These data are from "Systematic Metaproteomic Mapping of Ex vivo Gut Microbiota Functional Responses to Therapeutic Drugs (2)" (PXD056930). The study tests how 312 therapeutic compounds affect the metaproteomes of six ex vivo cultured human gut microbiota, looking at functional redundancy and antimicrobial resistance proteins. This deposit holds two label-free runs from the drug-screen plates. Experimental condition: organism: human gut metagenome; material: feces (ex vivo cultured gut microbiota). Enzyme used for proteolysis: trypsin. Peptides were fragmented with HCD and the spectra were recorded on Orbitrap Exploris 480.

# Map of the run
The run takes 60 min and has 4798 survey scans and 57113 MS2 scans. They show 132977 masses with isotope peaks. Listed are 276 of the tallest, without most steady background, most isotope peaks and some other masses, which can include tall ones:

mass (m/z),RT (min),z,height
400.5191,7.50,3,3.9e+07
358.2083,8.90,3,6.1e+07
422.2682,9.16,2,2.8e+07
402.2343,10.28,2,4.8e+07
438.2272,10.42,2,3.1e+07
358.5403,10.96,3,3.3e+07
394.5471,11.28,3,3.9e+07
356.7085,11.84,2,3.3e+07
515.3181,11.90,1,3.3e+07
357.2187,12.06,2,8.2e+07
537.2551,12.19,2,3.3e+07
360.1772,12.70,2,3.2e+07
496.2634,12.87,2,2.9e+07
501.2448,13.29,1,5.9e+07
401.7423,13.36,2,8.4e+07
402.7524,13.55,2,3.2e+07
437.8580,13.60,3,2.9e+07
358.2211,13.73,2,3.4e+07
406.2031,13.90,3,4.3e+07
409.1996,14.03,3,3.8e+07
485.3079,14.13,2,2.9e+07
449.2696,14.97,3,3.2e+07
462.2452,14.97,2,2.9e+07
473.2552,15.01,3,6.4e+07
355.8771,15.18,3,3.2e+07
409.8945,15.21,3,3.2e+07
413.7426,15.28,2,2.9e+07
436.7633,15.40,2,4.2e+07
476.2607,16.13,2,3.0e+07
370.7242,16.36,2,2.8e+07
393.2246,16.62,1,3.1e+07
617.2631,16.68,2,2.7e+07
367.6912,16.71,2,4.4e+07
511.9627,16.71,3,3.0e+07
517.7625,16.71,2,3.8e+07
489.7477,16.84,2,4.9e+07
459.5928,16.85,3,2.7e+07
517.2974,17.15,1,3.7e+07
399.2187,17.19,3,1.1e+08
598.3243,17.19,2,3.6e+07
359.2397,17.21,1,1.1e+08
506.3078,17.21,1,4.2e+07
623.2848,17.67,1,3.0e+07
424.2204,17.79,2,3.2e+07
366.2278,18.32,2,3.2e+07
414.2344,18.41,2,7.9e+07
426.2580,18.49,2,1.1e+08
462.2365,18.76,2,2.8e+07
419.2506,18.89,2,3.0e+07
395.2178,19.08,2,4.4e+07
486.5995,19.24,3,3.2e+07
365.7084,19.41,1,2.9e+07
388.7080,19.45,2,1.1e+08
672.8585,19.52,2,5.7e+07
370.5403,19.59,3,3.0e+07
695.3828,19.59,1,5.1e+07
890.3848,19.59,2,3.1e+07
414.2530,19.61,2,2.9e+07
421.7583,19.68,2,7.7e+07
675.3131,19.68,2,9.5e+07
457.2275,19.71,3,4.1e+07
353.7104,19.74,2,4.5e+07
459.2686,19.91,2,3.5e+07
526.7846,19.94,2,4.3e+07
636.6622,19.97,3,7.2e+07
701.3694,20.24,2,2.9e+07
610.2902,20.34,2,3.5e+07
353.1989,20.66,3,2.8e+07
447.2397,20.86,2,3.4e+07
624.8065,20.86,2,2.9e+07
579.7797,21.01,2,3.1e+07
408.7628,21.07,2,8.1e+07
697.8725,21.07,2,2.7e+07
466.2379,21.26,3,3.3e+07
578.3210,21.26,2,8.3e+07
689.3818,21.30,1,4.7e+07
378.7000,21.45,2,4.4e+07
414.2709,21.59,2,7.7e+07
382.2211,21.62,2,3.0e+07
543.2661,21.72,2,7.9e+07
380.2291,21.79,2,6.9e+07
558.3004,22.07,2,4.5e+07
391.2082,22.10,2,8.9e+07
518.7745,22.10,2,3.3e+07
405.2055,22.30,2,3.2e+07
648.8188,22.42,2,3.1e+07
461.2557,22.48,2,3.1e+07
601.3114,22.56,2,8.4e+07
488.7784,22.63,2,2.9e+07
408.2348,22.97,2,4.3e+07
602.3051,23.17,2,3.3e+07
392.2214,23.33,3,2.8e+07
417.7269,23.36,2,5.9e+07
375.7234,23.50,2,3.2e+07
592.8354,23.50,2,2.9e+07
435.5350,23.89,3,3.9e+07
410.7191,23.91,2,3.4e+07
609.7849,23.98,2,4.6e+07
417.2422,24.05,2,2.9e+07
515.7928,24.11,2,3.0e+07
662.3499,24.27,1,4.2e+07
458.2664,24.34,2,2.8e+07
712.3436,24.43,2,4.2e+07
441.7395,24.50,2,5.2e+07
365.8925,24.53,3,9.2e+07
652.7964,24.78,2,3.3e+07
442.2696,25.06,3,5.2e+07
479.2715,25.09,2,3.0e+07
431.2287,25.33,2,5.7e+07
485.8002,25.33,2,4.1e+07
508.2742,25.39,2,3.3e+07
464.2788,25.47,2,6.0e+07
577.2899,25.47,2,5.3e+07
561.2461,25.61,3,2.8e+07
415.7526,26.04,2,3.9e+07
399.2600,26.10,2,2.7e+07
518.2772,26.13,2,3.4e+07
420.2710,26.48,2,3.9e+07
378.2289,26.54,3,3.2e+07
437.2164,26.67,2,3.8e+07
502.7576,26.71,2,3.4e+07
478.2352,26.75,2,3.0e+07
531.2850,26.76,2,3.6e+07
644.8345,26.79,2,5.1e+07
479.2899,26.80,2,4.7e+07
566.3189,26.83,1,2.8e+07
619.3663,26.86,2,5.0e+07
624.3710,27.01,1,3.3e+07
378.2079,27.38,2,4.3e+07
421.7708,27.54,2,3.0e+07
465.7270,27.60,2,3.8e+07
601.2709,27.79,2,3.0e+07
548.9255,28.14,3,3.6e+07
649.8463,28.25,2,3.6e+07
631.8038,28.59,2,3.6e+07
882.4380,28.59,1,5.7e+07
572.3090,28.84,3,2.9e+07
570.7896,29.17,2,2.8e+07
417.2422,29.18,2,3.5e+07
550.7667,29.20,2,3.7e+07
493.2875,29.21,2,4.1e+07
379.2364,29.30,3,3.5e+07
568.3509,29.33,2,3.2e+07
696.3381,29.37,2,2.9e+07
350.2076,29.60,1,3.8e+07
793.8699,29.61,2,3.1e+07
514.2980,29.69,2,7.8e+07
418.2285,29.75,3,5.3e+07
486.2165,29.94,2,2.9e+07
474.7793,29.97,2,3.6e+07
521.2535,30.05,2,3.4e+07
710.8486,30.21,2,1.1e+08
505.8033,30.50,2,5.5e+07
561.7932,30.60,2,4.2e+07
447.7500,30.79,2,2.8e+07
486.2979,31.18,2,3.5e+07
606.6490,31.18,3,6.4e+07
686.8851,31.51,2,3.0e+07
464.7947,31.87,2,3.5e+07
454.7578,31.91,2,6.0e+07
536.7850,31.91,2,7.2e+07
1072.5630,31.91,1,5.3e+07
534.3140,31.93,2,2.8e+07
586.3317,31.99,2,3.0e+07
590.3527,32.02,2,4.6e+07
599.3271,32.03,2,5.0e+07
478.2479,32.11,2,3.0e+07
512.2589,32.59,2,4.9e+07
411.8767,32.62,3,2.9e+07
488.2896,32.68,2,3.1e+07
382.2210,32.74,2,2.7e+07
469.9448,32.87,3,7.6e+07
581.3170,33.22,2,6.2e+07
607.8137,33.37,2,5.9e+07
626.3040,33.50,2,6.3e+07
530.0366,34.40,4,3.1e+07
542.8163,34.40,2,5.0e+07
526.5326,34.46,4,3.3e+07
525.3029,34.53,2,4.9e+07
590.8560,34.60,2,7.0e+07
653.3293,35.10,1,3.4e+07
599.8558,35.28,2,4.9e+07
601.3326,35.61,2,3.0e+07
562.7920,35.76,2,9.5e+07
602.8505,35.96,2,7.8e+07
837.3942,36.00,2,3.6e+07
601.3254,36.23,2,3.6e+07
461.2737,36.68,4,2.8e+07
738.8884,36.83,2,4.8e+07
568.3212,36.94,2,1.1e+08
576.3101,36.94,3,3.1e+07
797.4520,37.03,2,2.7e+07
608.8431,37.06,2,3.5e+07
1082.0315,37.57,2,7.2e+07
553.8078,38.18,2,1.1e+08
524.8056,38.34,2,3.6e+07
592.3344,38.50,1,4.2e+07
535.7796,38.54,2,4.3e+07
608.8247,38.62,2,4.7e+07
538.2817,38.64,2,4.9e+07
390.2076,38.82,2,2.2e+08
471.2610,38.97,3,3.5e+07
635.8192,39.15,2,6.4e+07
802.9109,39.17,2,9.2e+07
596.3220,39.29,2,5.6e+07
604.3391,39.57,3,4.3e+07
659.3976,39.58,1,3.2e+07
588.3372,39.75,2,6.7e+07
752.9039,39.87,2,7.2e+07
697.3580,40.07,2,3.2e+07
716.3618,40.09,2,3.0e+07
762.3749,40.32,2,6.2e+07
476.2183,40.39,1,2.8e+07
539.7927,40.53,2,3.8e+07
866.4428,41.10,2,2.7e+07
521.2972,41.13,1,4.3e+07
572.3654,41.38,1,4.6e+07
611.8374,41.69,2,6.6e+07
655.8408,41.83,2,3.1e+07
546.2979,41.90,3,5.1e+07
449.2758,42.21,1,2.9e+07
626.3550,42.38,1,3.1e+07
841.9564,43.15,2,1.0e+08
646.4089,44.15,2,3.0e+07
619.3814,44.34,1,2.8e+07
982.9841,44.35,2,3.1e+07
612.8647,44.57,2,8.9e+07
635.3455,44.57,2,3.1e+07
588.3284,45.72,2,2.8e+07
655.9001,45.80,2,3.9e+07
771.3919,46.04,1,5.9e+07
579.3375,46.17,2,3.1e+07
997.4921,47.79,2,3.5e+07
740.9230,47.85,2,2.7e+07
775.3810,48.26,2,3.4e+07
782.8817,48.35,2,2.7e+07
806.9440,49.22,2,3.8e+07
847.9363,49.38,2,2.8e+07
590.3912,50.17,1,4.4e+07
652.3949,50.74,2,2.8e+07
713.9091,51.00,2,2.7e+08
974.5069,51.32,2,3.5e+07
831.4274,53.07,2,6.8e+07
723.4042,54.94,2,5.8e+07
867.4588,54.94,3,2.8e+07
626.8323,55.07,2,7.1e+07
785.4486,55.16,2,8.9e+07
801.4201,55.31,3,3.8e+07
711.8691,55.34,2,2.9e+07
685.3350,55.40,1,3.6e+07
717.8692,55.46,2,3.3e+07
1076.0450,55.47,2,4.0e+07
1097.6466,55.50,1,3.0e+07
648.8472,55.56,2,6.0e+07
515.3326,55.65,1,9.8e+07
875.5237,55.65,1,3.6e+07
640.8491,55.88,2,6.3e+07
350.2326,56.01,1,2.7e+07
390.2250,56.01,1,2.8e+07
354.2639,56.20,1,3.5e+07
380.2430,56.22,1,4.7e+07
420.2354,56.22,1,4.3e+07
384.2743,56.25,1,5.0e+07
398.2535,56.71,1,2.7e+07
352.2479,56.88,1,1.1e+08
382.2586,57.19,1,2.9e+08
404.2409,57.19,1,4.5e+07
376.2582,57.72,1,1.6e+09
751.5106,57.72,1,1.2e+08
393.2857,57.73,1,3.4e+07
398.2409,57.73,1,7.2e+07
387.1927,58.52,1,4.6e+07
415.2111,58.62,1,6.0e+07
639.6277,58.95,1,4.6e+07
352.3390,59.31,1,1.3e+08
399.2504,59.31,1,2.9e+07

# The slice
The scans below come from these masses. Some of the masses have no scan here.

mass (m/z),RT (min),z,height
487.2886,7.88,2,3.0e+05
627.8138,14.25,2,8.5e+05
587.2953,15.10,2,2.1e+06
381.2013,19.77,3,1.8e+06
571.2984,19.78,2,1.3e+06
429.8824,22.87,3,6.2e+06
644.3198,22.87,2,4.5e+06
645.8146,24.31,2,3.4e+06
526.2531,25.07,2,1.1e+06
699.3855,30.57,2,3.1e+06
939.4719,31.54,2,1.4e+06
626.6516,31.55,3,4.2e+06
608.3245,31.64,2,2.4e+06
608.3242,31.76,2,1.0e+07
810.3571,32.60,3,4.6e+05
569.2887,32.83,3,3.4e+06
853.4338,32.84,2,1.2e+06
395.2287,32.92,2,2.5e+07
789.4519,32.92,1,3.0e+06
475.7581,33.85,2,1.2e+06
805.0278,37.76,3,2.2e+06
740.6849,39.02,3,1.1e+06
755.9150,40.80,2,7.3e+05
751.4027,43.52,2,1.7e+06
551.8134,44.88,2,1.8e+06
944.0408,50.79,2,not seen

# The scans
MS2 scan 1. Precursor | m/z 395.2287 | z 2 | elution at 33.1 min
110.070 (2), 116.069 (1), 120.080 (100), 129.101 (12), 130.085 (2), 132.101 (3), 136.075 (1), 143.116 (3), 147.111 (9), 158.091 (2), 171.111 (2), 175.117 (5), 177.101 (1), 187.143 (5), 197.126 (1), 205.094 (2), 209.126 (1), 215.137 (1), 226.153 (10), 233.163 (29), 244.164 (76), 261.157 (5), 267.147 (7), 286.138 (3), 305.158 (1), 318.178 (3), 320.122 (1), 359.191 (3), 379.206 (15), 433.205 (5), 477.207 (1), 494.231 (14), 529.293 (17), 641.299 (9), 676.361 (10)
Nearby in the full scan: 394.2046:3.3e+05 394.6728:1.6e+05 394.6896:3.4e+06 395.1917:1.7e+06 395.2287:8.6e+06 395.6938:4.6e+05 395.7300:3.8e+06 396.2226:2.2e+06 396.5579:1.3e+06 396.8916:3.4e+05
Putative peptide: LFGIDPK [90%] or IFGIDPK [10%]
Mass alone cannot separate the I and L versions.
Identified fragments (best match): 147.111 -> y1 | 244.164 -> y2 | 359.191 -> y3 | 529.293 -> y5 | 676.361 -> y6 | 261.157 -> b2 | 318.178 -> b3 | 129.101 -> y1-H2O | 130.085 -> y1-NH3 | 226.153 -> y2-H2O | 233.163 -> a2 | 143.116 -> GI-CO internal | 171.111 -> GI internal | 177.101 -> FG-CO internal | 205.094 -> FG internal | 286.138 -> GID internal | 433.205 -> FGID internal | 120.080 -> imm F

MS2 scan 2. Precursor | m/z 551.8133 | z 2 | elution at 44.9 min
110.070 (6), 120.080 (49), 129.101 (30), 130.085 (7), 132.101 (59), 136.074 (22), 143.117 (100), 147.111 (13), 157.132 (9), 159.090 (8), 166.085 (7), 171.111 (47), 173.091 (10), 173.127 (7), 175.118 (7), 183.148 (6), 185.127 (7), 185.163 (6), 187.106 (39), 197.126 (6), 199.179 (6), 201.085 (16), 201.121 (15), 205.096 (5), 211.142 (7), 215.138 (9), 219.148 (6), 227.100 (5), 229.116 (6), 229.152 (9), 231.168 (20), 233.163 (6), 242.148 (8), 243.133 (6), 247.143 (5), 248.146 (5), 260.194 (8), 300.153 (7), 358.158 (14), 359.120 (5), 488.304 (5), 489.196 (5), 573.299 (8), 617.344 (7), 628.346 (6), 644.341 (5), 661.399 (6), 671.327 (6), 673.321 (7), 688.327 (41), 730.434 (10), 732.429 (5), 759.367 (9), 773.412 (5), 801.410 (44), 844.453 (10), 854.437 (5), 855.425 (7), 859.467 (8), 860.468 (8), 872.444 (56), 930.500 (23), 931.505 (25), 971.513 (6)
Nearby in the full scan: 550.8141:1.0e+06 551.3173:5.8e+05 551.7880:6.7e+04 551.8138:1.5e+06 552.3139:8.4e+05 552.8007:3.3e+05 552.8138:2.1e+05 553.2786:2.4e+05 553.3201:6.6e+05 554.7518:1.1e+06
Putative peptide: KAMLEDIAVL [99%]
Identified fragments: 132.101 -> y1 | 231.168 -> y2 | 573.299 -> b5 | 688.327 -> b6 | 801.410 -> b7 | 872.444 -> b8 | 971.513 -> b9 | 854.437 -> b8-H2O | 855.425 -> b8-NH3 | 773.412 -> a7 | 844.453 -> a8 | 300.153 -> DIA internal | 358.158 -> LED internal | 489.196 -> MLED internal

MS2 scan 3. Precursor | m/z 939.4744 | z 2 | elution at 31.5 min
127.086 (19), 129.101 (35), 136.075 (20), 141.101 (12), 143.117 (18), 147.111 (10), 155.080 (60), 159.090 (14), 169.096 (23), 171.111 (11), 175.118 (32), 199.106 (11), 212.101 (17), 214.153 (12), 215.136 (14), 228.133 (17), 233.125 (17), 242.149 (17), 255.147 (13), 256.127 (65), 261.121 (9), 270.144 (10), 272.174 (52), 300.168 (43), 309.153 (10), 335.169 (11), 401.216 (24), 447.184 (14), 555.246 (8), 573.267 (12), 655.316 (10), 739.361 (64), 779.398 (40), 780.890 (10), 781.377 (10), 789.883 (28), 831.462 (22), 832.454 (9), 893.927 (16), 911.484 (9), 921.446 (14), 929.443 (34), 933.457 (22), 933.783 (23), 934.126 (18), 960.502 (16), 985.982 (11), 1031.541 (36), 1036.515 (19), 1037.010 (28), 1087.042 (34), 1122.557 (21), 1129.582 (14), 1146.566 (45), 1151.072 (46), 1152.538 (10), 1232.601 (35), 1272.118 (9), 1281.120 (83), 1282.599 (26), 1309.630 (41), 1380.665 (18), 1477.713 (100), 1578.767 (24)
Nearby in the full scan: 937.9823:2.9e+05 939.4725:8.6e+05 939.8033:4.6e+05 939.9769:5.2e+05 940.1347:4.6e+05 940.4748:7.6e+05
Putative peptide: WLTPAYDAETQAEVKR [99%]
Identified fragments: 175.118 -> y1 | 831.462 -> y7 | 960.502 -> y8 | 1031.541 -> y9 | 1146.566 -> y10 | 1309.630 -> y11 | 655.316 -> y11²⁺ | 1380.665 -> y12 | 1477.713 -> y13 | 739.361 -> y13²⁺ | 1578.767 -> y14 | 789.883 -> y14²⁺ | 300.168 -> b2 | 401.216 -> b3 | 781.377 -> y14-NH3²⁺ | 272.174 -> a2 | 270.144 -> TPA internal | 447.184 -> PAYD internal | 136.075 -> imm Y | 159.090 -> imm W

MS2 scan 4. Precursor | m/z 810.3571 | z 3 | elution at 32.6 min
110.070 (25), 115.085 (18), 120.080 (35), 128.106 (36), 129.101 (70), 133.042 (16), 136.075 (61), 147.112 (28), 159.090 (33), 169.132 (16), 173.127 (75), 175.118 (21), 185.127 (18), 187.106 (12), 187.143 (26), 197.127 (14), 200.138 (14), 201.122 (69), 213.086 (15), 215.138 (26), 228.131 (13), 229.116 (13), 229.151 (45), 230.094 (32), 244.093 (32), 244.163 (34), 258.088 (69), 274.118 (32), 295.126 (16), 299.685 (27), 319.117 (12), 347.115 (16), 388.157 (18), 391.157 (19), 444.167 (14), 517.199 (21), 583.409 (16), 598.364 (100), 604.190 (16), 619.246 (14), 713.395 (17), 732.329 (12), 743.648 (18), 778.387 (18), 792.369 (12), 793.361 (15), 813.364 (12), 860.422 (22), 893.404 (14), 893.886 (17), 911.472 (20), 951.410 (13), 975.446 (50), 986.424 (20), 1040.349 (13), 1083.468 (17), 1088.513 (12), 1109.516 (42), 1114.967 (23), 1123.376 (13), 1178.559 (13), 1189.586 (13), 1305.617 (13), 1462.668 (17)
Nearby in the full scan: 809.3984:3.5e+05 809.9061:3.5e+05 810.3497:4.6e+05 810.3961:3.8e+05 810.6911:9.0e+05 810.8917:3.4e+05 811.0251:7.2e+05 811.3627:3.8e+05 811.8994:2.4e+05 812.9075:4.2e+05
Putative peptide: VTPC(cam)WC(cam)YGSETIDM(ox)DPTRPK [99%]
Identified fragments: 147.112 -> y1 | 244.163 -> y2 | 598.364 -> y5 | 299.685 -> y5²⁺ | 713.395 -> y6 | 860.422 -> y7 | 975.446 -> y8 | 1189.586 -> y10 | 1462.668 -> y13 | 813.364 -> y14²⁺ | 986.424 -> y16²⁺ | 1114.967 -> y18²⁺ | 743.648 -> y18³⁺ | 201.122 -> b2 | 129.101 -> y1-H2O | 173.127 -> a2 | 444.167 -> PC(cam)W internal | 133.042 -> imm C(cam) | 136.075 -> imm Y | 159.090 -> imm W

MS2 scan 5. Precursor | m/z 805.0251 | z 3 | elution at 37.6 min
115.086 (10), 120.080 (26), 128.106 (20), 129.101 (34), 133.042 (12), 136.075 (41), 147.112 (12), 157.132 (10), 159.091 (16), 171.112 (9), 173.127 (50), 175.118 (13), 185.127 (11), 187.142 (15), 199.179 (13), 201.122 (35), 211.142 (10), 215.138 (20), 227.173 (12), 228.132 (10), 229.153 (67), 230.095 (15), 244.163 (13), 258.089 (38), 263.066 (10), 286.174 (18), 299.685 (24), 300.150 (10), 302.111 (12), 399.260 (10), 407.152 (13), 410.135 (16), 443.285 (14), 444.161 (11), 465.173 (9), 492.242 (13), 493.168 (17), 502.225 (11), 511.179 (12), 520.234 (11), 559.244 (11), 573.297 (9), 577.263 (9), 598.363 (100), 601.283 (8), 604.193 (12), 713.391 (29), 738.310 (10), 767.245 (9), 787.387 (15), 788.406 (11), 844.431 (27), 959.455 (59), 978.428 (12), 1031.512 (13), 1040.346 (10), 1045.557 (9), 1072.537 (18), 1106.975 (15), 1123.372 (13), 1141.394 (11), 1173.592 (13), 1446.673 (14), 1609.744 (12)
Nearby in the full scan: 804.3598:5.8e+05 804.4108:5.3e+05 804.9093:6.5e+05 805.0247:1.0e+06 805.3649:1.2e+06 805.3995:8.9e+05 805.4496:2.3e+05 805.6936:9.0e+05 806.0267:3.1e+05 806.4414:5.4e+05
Compared with scan 4, the neutral mass is about 16.00 Da lighter. Recurring here: scan 4's b2, y1, y2, y5, y5²⁺ and y6. Moved by the same mass, divided by the ion's charge: scan 4's y7 to 844.431, y8 to 959.455, y10 to 1173.592, y13 to 1446.673, y16²⁺ to 978.428.
Putative peptide: VTPC(cam)WC(cam)YGSETIDMDPTRPK [99%]
Identified fragments: 147.112 -> y1 | 244.163 -> y2 | 598.363 -> y5 | 299.685 -> y5²⁺ | 713.391 -> y6 | 844.431 -> y7 | 959.455 -> y8 | 1072.537 -> y9 | 1173.592 -> y10 | 1446.673 -> y13 | 1609.744 -> y14 | 978.428 -> y16²⁺ | 1106.975 -> y18²⁺ | 201.122 -> b2 | 129.101 -> y1-H2O | 173.127 -> a2 | 187.142 -> TI-CO internal | 215.138 -> TI internal | 230.095 -> PC(cam)-CO internal | 258.089 -> PC(cam) internal | 604.193 -> PC(cam)WC(cam) internal | 133.042 -> imm C(cam) | 136.075 -> imm Y | 159.091 -> imm W

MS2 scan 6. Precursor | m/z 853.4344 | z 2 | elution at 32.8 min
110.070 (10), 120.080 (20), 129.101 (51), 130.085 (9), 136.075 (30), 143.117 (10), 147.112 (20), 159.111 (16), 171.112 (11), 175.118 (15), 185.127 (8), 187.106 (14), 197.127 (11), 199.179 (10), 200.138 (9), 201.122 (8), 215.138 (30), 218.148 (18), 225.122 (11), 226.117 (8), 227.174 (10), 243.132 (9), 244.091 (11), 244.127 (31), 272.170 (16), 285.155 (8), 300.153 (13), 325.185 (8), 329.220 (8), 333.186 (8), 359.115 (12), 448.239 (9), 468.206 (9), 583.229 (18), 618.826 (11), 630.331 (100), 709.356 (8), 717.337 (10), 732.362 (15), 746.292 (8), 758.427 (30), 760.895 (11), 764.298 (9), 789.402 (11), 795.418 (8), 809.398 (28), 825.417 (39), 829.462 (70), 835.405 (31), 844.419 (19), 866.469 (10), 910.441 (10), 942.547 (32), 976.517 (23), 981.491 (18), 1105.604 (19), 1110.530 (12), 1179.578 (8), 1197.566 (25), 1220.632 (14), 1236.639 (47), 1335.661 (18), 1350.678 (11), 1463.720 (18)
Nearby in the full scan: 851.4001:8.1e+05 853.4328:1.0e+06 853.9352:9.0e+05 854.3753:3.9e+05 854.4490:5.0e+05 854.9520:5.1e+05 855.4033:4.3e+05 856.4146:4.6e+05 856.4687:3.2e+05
Putative peptide: ELGADDYIAKPFNPR [99%]
Identified fragments: 175.118 -> y1 | 272.170 -> y2 | 630.331 -> y5 | 758.427 -> y6 | 829.462 -> y7 | 942.547 -> y8 | 1105.604 -> y9 | 1220.632 -> y10 | 1335.661 -> y11 | 1463.720 -> y13 | 732.362 -> y13²⁺ | 243.132 -> b2 | 300.153 -> b3 | 764.298 -> b7 | 225.122 -> b2-H2O | 468.206 -> b5-H2O | 583.229 -> b6-H2O | 746.292 -> b7-H2O | 215.138 -> a2 | 844.419 -> precursor-H2O²⁺ | 143.117 -> LG-CO internal | 171.112 -> LG internal | 185.127 -> IA internal | 200.138 -> AK internal | 244.091 -> GAD internal | 359.115 -> GADD internal | 120.080 -> imm F | 136.075 -> imm Y

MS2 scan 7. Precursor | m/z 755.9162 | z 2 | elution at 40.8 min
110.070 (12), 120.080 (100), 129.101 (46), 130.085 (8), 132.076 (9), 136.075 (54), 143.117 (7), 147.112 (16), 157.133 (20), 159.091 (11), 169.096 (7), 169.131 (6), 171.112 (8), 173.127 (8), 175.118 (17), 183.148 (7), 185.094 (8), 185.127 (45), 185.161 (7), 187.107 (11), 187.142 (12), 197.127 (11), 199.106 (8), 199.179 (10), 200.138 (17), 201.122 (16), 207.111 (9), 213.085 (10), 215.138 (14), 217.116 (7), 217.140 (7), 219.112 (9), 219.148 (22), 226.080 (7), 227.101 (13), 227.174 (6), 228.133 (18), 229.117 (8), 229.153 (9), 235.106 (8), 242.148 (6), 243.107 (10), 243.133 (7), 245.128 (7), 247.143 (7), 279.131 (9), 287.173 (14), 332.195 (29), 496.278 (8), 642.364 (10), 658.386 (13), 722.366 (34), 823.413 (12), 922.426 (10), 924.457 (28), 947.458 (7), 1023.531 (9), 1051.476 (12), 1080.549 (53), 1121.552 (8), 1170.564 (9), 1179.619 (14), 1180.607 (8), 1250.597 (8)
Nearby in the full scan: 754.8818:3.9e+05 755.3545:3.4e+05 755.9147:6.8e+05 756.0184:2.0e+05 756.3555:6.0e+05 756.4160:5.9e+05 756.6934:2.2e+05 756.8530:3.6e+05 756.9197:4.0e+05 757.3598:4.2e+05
Putative peptide: IAFVGVTTPETFTK [99%]
Identified fragments: 147.112 -> y1 | 496.278 -> y4 | 722.366 -> y6 | 823.413 -> y7 | 924.457 -> y8 | 1023.531 -> y9 | 1080.549 -> y10 | 1179.619 -> y11 | 185.127 -> b2 | 332.195 -> b3 | 129.101 -> y1-H2O | 130.085 -> y1-NH3 | 157.133 -> a2 | 120.080 -> imm F

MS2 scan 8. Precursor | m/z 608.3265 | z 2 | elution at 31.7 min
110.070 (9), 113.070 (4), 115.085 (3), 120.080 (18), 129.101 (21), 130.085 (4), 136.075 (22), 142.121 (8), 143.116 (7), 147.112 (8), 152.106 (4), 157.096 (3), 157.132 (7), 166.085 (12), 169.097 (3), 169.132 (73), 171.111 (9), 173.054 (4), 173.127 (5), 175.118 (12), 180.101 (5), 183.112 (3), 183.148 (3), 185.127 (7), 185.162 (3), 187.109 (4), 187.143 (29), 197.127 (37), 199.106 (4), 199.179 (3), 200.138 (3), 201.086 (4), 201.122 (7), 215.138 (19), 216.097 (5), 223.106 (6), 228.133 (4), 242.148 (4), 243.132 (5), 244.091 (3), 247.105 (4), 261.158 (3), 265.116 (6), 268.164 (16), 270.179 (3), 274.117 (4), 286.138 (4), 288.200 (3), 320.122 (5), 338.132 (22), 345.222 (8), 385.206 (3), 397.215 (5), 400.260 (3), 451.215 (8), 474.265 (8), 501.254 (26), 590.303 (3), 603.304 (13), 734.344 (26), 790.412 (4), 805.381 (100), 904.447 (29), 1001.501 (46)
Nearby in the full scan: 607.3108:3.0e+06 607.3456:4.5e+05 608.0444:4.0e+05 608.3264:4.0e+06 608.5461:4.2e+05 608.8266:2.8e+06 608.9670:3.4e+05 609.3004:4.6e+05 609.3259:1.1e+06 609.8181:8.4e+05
Putative peptide: LTPVAMEEGLR [99%]
Identified fragments: 175.118 -> y1 | 288.200 -> y2 | 345.222 -> y3 | 474.265 -> y4 | 603.304 -> y5 | 734.344 -> y6 | 805.381 -> y7 | 904.447 -> y8 | 1001.501 -> y9 | 501.254 -> y9²⁺ | 215.138 -> b2 | 197.127 -> b2-H2O | 187.143 -> a2 | 143.116 -> VA-CO internal | 171.111 -> VA internal | 199.106 -> TP internal | 268.164 -> PVA internal

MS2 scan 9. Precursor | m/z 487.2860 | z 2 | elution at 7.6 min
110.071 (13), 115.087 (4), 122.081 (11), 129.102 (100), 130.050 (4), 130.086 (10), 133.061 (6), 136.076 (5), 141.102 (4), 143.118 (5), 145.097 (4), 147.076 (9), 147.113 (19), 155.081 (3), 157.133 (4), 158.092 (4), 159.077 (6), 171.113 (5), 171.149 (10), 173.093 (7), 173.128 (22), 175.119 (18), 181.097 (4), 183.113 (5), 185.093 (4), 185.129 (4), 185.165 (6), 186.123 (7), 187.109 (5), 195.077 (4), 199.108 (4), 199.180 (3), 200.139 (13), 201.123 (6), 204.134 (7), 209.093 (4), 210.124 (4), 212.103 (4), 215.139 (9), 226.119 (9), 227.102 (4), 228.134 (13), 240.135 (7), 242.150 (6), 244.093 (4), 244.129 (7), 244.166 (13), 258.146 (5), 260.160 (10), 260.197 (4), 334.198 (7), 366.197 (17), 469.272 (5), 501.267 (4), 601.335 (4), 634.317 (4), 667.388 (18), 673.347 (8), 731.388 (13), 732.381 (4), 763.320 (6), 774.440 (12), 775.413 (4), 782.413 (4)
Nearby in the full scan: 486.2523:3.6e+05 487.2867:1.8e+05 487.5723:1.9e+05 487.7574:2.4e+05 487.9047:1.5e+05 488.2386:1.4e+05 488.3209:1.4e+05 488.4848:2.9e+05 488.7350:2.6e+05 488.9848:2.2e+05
Putative peptide: unidentified

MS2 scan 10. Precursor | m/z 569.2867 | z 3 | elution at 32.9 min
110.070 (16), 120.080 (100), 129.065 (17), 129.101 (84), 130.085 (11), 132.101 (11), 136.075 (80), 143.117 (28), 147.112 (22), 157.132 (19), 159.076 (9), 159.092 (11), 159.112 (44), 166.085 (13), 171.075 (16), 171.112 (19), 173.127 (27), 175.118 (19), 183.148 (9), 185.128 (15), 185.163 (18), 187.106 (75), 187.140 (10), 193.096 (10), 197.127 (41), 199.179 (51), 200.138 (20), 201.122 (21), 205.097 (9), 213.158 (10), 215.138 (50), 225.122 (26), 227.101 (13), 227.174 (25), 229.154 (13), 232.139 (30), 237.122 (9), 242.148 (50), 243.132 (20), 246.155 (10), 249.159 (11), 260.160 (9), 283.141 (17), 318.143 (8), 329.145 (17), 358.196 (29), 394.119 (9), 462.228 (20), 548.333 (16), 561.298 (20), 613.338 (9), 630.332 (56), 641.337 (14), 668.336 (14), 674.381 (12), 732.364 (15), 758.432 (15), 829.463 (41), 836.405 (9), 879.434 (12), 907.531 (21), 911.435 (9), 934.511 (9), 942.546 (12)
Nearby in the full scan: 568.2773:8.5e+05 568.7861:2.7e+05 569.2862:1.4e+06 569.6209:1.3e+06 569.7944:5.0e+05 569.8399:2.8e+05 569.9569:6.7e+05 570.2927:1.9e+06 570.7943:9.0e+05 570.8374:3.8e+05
Same neutral mass as scan 6, in a different charge state and at about the same time. The peaks in common include that scan's b2, y1, y5, y6, y7, y8 and y13²⁺.
Putative peptide: ELGADDYIAKPFNPR [99%]
Identified fragments: 175.118 -> y1 | 630.332 -> y5 | 758.432 -> y6 | 829.463 -> y7 | 942.546 -> y8 | 668.336 -> y11²⁺ | 732.364 -> y13²⁺ | 243.132 -> b2 | 225.122 -> b2-H2O | 215.138 -> a2 | 242.148 -> LGA internal | 394.119 -> DDY internal | 120.080 -> imm F | 136.075 -> imm Y

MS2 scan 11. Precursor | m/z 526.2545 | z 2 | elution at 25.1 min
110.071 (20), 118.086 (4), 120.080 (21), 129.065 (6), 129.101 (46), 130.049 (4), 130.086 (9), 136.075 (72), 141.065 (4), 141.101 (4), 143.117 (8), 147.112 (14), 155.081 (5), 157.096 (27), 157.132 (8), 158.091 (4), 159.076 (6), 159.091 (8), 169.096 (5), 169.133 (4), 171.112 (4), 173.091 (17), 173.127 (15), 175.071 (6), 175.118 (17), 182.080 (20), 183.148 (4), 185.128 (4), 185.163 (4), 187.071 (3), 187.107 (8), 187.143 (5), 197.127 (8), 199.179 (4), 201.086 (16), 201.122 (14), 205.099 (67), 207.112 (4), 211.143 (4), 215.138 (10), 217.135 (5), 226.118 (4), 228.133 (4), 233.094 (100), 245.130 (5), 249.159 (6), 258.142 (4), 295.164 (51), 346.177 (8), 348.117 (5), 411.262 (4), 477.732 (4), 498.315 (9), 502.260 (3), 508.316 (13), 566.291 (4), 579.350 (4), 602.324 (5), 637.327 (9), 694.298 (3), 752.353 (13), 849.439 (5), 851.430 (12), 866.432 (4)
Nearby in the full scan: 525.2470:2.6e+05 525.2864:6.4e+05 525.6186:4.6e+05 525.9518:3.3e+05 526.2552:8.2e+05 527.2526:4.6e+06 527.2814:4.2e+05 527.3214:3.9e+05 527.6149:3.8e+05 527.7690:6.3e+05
Putative peptide: AEVDAYLDR [85%]
Identified fragments: 175.118 -> y1 | 566.291 -> y4 | 637.327 -> y5 | 752.353 -> y6 | 201.086 -> b2 | 158.091 -> y1-NH3 | 173.091 -> a2 | 136.075 -> imm Y

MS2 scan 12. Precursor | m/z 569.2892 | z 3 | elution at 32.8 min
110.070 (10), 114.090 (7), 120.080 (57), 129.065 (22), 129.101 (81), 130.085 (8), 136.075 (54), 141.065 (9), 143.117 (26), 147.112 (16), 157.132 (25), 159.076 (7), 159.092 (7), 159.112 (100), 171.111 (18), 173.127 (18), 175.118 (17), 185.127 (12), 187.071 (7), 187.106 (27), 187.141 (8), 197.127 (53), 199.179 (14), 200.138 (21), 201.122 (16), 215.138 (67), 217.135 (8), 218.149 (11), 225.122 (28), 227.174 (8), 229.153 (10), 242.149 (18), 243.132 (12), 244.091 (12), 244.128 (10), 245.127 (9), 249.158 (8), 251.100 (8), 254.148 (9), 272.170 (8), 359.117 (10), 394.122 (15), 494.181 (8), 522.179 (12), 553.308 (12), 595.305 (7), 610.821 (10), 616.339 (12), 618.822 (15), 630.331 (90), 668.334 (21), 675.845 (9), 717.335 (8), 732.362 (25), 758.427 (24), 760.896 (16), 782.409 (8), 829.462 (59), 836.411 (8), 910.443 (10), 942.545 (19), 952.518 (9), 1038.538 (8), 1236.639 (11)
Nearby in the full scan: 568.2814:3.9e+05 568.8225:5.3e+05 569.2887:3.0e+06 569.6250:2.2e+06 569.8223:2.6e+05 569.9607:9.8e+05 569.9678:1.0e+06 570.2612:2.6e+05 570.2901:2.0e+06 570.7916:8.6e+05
The same precursor as scan 10 and at about the same time. Shared peaks include scan 10's b2, y1, y5, y6, y7, y8, y11²⁺ and y13²⁺.
Putative peptide: ELGADDYIAKPFNPR [99%]
Identified fragments: 175.118 -> y1 | 272.170 -> y2 | 630.331 -> y5 | 758.427 -> y6 | 829.462 -> y7 | 942.545 -> y8 | 553.308 -> y9²⁺ | 610.821 -> y10²⁺ | 668.334 -> y11²⁺ | 732.362 -> y13²⁺ | 243.132 -> b2 | 225.122 -> b2-H2O | 215.138 -> a2 | 242.149 -> LGA internal | 244.091 -> GAD internal | 359.117 -> GADD internal | 394.122 -> DDY internal | 120.080 -> imm F | 136.075 -> imm Y

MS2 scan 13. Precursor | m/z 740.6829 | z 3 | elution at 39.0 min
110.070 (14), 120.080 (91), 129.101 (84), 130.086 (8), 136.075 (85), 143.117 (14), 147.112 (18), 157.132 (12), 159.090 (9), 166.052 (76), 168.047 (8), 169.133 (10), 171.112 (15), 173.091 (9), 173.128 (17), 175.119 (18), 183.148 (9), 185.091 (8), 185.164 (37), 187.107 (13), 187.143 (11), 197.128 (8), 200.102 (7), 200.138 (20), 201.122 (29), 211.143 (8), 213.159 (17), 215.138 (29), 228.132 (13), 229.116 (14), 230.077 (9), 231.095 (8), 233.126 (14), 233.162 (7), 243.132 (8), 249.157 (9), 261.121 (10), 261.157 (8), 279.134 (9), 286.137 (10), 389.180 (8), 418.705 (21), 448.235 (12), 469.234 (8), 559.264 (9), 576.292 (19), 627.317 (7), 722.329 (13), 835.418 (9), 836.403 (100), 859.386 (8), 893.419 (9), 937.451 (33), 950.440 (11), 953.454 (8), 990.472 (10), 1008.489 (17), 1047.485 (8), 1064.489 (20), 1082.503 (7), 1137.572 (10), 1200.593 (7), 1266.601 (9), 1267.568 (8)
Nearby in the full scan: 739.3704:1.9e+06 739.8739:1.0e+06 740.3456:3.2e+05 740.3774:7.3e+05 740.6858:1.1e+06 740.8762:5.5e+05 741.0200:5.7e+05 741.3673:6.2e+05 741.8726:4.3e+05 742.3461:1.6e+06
Putative peptide: AKTEEYIDNFATPYQAAMR picked at isotope +1 [90%] or AKTEEYIDN(deam)FATPYQAAMR [5%]
Either deamidation, or the instrument picked a heavier isotope.
Identified fragments (best match): 175.119 -> y1 | 448.235 -> y4 | 576.292 -> y5 | 836.403 -> y7 | 418.705 -> y7²⁺ | 937.451 -> y8 | 469.234 -> y8²⁺ | 1008.489 -> y9 | 200.138 -> b2 | 559.264 -> b5 | 722.329 -> b6 | 835.418 -> b7 | 950.440 -> b8 | 1064.489 -> b9 | 990.472 -> y9-H2O | 173.091 -> AT internal | 200.102 -> QA internal | 201.122 -> ID-CO internal | 229.116 -> ID internal | 230.077 -> DN internal | 231.095 -> TE internal | 233.126 -> PY-CO internal | 261.121 -> PY internal | 389.180 -> PYQ internal | 120.080 -> imm F | 136.075 -> imm Y

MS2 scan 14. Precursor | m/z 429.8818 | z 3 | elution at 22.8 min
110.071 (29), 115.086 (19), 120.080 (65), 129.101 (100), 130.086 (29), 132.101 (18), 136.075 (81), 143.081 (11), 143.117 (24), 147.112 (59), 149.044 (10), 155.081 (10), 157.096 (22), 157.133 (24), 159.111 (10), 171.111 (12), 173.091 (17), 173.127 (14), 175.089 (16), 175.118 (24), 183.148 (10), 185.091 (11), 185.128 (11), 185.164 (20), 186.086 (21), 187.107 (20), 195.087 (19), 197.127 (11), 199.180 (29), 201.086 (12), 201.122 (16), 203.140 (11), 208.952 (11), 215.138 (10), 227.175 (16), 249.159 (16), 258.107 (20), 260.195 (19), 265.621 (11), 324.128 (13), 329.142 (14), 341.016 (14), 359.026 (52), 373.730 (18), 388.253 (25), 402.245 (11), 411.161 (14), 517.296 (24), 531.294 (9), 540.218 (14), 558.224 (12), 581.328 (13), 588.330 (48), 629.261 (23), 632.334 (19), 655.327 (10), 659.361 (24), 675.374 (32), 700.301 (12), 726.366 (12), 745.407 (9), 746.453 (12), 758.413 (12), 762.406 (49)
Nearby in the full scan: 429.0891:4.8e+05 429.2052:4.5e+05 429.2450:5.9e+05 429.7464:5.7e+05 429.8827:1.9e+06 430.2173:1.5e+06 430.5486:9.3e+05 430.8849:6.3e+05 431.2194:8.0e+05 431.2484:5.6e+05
Putative peptide: GHESFAAAEGAIK [99%]
Identified fragments: 147.112 -> y1 | 260.195 -> y2 | 388.253 -> y4 | 517.296 -> y5 | 588.330 -> y6 | 659.361 -> y7 | 195.087 -> b2 | 324.128 -> b3 | 411.161 -> b4 | 558.224 -> b5 | 629.261 -> b6 | 700.301 -> b7 | 129.101 -> y1-H2O | 130.086 -> y1-NH3 | 540.218 -> b5-H2O | 258.107 -> AEG internal | 329.142 -> AAEG internal | 110.071 -> imm H | 120.080 -> imm F

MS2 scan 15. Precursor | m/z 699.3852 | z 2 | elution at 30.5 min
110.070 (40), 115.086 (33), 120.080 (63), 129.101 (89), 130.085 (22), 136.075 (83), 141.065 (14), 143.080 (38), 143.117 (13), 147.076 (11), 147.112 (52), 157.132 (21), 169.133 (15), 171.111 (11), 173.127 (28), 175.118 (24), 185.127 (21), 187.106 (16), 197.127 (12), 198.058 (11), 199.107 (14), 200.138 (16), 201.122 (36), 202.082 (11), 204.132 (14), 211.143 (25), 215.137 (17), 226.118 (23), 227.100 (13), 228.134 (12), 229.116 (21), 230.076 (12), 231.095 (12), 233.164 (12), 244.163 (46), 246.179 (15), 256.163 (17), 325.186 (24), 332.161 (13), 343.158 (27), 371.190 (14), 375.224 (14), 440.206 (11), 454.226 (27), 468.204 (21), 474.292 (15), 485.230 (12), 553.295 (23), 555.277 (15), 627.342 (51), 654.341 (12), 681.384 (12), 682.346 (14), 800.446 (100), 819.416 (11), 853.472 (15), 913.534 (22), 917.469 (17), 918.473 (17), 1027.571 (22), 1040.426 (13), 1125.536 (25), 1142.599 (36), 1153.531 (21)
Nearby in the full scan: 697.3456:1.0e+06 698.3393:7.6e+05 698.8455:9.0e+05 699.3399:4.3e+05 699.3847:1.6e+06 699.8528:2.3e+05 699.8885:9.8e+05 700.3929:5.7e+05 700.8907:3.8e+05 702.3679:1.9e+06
Putative peptide: AALDNITPQVEVK [99%]
Identified fragments: 147.112 -> y1 | 246.179 -> y2 | 375.224 -> y3 | 474.292 -> y4 | 800.446 -> y7 | 913.534 -> y8 | 1027.571 -> y9 | 1142.599 -> y10 | 143.080 -> b2 | 256.163 -> b3 | 371.190 -> b4 | 485.230 -> b5 | 129.101 -> y1-H2O | 130.085 -> y1-NH3 | 681.384 -> y6-H2O | 468.204 -> b5-NH3 | 115.086 -> a2 | 325.186 -> PQV internal | 343.158 -> LDN internal | 454.226 -> PQVE internal | 553.295 -> PQVEV internal

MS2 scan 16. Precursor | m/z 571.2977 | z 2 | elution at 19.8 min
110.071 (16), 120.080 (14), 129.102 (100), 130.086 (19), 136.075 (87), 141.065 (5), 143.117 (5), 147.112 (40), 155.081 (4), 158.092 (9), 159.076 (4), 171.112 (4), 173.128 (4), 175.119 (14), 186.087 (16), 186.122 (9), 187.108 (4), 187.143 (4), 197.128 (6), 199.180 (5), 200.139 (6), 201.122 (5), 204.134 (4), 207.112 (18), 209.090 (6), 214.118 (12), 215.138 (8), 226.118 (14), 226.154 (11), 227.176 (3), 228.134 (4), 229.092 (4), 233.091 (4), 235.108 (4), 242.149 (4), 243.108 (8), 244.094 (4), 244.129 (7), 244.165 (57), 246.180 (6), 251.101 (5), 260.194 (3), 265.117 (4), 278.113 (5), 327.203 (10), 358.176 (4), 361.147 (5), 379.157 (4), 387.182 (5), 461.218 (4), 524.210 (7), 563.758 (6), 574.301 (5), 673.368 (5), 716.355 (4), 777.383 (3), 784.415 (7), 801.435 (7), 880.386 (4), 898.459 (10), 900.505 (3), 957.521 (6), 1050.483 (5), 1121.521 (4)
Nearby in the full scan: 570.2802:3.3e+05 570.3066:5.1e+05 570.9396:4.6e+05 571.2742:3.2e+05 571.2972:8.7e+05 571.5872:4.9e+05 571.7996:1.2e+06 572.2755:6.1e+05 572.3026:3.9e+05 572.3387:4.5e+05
Putative peptide: DKNYTYIPK [90%]
Identified fragments: 147.112 -> y1 | 244.165 -> y2 | 784.415 -> y6 | 898.459 -> y7 | 244.129 -> b2 | 358.176 -> b3 | 129.102 -> y1-H2O | 130.086 -> y1-NH3 | 226.154 -> y2-H2O | 226.118 -> b2-H2O | 361.147 -> NYT-H2O internal | 379.157 -> NYT internal | 136.075 -> imm Y

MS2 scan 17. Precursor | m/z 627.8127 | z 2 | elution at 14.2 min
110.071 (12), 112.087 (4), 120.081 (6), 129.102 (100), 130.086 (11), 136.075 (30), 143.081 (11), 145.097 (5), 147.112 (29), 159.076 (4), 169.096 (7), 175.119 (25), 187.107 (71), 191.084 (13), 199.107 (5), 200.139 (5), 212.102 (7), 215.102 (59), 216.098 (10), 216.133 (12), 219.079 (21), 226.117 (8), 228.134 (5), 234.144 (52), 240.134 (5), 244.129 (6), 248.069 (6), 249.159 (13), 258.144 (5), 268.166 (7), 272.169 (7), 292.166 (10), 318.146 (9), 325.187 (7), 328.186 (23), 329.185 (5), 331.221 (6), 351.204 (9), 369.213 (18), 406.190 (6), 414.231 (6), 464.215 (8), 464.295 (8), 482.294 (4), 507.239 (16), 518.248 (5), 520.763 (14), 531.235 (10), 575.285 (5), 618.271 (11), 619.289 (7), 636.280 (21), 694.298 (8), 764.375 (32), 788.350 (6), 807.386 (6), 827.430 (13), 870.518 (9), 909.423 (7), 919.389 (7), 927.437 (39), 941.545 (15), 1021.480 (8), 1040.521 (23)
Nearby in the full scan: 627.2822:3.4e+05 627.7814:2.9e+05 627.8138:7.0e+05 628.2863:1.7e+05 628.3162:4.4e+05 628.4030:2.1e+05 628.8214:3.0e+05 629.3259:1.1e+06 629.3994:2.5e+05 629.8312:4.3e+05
Putative peptide: DVLYKETGDSK [99%]
Identified fragments: 147.112 -> y1 | 234.144 -> y2 | 406.190 -> y4 | 507.239 -> y5 | 636.280 -> y6 | 764.375 -> y7 | 927.437 -> y8 | 1040.521 -> y9 | 520.763 -> y9²⁺ | 215.102 -> b2 | 328.186 -> b3 | 1021.480 -> b9 | 129.102 -> y1-H2O | 130.086 -> y1-NH3 | 216.133 -> y2-H2O | 618.271 -> y6-H2O | 909.423 -> y8-H2O | 187.107 -> a2 | 159.076 -> TG internal | 240.134 -> KE-H2O internal | 258.144 -> KE internal | 292.166 -> YK internal | 136.075 -> imm Y

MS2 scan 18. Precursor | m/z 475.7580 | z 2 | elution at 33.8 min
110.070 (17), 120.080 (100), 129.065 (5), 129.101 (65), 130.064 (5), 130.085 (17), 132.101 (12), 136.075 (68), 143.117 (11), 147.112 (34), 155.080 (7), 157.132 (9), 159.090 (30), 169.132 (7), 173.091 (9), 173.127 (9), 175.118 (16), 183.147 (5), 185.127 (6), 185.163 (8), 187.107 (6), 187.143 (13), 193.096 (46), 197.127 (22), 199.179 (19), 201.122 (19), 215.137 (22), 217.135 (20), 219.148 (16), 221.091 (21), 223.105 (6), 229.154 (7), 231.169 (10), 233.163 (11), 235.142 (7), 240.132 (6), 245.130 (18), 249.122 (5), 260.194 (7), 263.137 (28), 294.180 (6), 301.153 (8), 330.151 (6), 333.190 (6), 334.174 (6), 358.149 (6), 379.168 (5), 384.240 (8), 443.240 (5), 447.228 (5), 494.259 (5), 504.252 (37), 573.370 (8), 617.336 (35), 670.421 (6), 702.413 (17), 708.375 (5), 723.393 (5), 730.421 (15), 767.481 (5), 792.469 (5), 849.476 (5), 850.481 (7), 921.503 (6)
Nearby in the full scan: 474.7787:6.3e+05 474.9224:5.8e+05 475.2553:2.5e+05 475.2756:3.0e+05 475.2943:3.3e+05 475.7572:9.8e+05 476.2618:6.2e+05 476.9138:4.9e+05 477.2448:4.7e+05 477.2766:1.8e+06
Putative peptide: GYLIGGGWK [99%]
Identified fragments: 147.112 -> y1 | 333.190 -> y2 | 447.228 -> y4 | 504.252 -> y5 | 617.336 -> y6 | 730.421 -> y7 | 221.091 -> b2 | 334.174 -> b3 | 129.101 -> y1-H2O | 130.085 -> y1-NH3 | 193.096 -> a2 | 358.149 -> GGGW internal | 136.075 -> imm Y | 159.090 -> imm W

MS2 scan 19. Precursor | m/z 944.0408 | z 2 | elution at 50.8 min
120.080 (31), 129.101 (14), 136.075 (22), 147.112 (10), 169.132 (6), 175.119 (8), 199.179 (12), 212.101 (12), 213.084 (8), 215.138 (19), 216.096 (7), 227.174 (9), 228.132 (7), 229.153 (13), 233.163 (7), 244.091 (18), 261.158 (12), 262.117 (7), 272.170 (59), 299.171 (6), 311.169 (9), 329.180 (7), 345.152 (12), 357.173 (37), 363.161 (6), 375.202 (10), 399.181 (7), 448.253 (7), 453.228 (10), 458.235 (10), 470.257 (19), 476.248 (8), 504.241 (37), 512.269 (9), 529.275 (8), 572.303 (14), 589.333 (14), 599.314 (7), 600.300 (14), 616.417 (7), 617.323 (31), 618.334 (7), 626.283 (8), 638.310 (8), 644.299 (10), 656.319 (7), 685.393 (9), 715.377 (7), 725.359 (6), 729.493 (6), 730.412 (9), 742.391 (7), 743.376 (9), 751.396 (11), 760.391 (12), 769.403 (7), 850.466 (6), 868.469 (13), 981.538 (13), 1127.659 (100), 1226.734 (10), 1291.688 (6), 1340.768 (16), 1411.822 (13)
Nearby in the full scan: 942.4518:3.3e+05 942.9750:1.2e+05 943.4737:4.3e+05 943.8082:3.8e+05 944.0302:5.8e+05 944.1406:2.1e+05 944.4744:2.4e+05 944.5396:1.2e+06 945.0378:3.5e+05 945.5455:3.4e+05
Putative peptide: FGGTLANVPATELGSIVIK [90%]
Identified fragments: 147.112 -> y1 | 729.493 -> y7 | 1127.659 -> y11 | 1226.734 -> y12 | 1340.768 -> y13 | 1411.822 -> y14 | 262.117 -> b3 | 363.161 -> b4 | 476.248 -> b5 | 760.391 -> b8 | 129.101 -> y1-H2O | 345.152 -> b4-H2O | 458.235 -> b5-H2O | 529.275 -> b6-H2O | 644.299 -> b7-NH3 | 742.391 -> b8-H2O | 743.376 -> b8-NH3 | 448.253 -> a5 | 216.096 -> GGT internal | 299.171 -> LAN internal | 311.169 -> NVP internal | 329.180 -> GGTL internal | 512.269 -> PATEL internal | 120.080 -> imm F

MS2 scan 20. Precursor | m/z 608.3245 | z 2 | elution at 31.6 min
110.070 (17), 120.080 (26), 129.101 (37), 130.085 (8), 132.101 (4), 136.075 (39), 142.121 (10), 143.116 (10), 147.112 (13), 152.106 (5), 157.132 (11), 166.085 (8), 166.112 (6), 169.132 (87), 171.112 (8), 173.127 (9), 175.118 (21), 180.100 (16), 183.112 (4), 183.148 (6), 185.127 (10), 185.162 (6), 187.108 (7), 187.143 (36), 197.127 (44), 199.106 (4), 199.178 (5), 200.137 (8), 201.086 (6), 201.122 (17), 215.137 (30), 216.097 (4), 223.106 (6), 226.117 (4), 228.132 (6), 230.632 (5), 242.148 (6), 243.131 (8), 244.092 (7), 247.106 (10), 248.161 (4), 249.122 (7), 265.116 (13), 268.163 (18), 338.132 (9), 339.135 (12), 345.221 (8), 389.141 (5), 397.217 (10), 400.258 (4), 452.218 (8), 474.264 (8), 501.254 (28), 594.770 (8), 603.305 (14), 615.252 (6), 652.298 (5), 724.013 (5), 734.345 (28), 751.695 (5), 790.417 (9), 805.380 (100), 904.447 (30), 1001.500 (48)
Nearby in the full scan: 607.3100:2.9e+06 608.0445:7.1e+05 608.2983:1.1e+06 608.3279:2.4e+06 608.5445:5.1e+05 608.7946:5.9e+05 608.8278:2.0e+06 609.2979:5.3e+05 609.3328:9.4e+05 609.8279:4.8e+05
Same precursor as scan 8 and at about the same time. Shared peaks include that scan's y3, y4, y5, y6, y7, y8, y9 and y9²⁺.
Putative peptide: LTPVAMEEGLR [99%]
Identified fragments: 175.118 -> y1 | 345.221 -> y3 | 474.264 -> y4 | 603.305 -> y5 | 734.345 -> y6 | 805.380 -> y7 | 904.447 -> y8 | 1001.500 -> y9 | 501.254 -> y9²⁺ | 215.137 -> b2 | 197.127 -> b2-H2O | 187.143 -> a2 | 143.116 -> VA-CO internal | 171.112 -> VA internal | 199.106 -> TP internal | 268.163 -> PVA internal

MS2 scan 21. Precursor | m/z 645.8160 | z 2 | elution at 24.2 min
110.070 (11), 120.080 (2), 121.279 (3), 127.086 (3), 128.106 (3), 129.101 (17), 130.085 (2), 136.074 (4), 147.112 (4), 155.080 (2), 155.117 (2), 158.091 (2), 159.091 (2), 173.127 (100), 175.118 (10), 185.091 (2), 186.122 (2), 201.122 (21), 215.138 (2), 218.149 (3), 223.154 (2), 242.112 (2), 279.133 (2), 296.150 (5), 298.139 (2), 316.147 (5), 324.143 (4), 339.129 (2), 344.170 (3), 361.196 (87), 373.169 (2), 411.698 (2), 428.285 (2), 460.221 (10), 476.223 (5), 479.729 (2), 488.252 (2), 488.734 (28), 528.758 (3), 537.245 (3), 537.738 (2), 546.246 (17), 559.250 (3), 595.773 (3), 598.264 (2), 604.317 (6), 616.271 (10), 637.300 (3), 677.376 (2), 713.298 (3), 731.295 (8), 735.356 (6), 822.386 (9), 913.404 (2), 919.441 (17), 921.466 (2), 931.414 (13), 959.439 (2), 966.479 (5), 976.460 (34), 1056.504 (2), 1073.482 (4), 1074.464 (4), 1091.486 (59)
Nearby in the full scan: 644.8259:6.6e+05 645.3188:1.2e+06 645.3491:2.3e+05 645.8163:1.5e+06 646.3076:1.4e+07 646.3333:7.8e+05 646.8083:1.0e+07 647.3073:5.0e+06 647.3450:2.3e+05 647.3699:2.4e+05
Putative peptide: no confident match

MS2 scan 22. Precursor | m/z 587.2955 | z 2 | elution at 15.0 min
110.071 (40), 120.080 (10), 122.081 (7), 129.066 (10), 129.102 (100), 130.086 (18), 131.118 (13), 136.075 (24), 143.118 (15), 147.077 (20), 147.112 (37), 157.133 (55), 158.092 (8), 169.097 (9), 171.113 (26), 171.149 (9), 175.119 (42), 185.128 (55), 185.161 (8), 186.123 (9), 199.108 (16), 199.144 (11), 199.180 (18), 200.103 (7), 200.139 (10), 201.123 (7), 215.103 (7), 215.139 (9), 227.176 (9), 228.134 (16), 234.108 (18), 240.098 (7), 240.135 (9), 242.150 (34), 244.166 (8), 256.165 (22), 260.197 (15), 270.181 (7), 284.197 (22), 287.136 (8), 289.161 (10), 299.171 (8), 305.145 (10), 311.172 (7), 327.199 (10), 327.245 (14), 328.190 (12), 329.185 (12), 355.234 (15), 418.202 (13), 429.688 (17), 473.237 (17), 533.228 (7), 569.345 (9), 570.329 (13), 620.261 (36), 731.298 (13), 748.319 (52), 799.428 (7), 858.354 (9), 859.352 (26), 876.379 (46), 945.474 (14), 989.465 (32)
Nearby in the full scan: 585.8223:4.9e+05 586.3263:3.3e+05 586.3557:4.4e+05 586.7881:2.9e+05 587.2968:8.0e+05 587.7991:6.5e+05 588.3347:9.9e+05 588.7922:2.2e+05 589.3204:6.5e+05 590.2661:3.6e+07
Putative peptide: ALLQQSDENR [99%]
Identified fragments: 175.119 -> y1 | 289.161 -> y2 | 418.202 -> y3 | 533.228 -> y4 | 620.261 -> y5 | 748.319 -> y6 | 876.379 -> y7 | 989.465 -> y8 | 185.128 -> b2 | 158.092 -> y1-NH3 | 731.298 -> y6-NH3 | 859.352 -> y7-NH3 | 429.688 -> y7-H2O²⁺ | 157.133 -> a2 | 355.234 -> LLQ internal

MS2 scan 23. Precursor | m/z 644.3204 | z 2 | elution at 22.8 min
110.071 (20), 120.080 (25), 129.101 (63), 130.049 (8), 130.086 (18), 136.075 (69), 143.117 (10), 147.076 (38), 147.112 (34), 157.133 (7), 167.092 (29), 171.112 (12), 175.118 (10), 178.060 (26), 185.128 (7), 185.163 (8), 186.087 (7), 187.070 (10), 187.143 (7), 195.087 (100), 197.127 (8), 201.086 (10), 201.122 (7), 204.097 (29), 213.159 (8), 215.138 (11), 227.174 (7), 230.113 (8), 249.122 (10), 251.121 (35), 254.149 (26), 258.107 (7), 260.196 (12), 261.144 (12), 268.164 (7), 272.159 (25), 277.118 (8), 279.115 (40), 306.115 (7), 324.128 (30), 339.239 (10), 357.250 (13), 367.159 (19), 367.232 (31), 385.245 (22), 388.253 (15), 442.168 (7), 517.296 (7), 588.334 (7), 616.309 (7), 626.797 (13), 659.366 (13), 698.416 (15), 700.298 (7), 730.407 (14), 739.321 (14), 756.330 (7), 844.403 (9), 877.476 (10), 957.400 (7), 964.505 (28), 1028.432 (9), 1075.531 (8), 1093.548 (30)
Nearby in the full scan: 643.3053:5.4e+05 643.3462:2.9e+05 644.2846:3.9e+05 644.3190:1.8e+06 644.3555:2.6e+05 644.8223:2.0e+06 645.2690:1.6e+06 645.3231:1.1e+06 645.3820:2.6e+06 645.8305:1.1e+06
Same neutral mass as scan 14, in a different charge state and at about the same time. The peaks in common include that scan's b3, b7, y1, y2, y4, y5, y6 and y7.
Putative peptide: GHESFAAAEGAIK [99%]
Identified fragments: 147.112 -> y1 | 260.196 -> y2 | 388.253 -> y4 | 517.296 -> y5 | 588.334 -> y6 | 659.366 -> y7 | 730.407 -> y8 | 877.476 -> y9 | 964.505 -> y10 | 1093.548 -> y11 | 195.087 -> b2 | 324.128 -> b3 | 700.298 -> b7 | 957.400 -> b10 | 1028.432 -> b11 | 129.101 -> y1-H2O | 130.086 -> y1-NH3 | 1075.531 -> y11-H2O | 306.115 -> b3-H2O | 167.092 -> a2 | 258.107 -> AEG internal | 110.071 -> imm H | 120.080 -> imm F

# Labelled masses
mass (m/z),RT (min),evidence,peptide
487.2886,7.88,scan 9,no label
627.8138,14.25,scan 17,DVLYKETGDSK
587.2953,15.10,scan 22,ALLQQSDENR
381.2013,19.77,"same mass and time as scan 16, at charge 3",DKNYTYIPK
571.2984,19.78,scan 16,DKNYTYIPK
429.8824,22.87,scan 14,GHESFAAAEGAIK
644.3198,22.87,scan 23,GHESFAAAEGAIK
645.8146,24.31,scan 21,no label
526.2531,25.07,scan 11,AEVDAYLDR
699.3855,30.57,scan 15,AALDNITPQVEVK
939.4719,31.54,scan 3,WLTPAYDAETQAEVKR
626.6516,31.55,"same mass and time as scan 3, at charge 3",WLTPAYDAETQAEVKR
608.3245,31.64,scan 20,LTPVAMEEGLR
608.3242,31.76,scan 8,LTPVAMEEGLR
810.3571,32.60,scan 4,VTPC(cam)WC(cam)YGSETIDM(ox)DPTRPK
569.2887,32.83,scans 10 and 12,ELGADDYIAKPFNPR
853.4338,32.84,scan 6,ELGADDYIAKPFNPR
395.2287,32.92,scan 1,LFGIDPK
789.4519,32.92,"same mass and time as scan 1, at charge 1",LFGIDPK
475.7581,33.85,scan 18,GYLIGGGWK
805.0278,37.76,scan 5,VTPC(cam)WC(cam)YGSETIDMDPTRPK
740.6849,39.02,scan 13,AKTEEYIDNFATPYQAAMR picked at isotope +1
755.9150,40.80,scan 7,IAFVGVTTPETFTK
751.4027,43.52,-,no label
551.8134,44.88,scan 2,KAMLEDIAVL
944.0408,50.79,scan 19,FGGTLANVPATELGSIVIK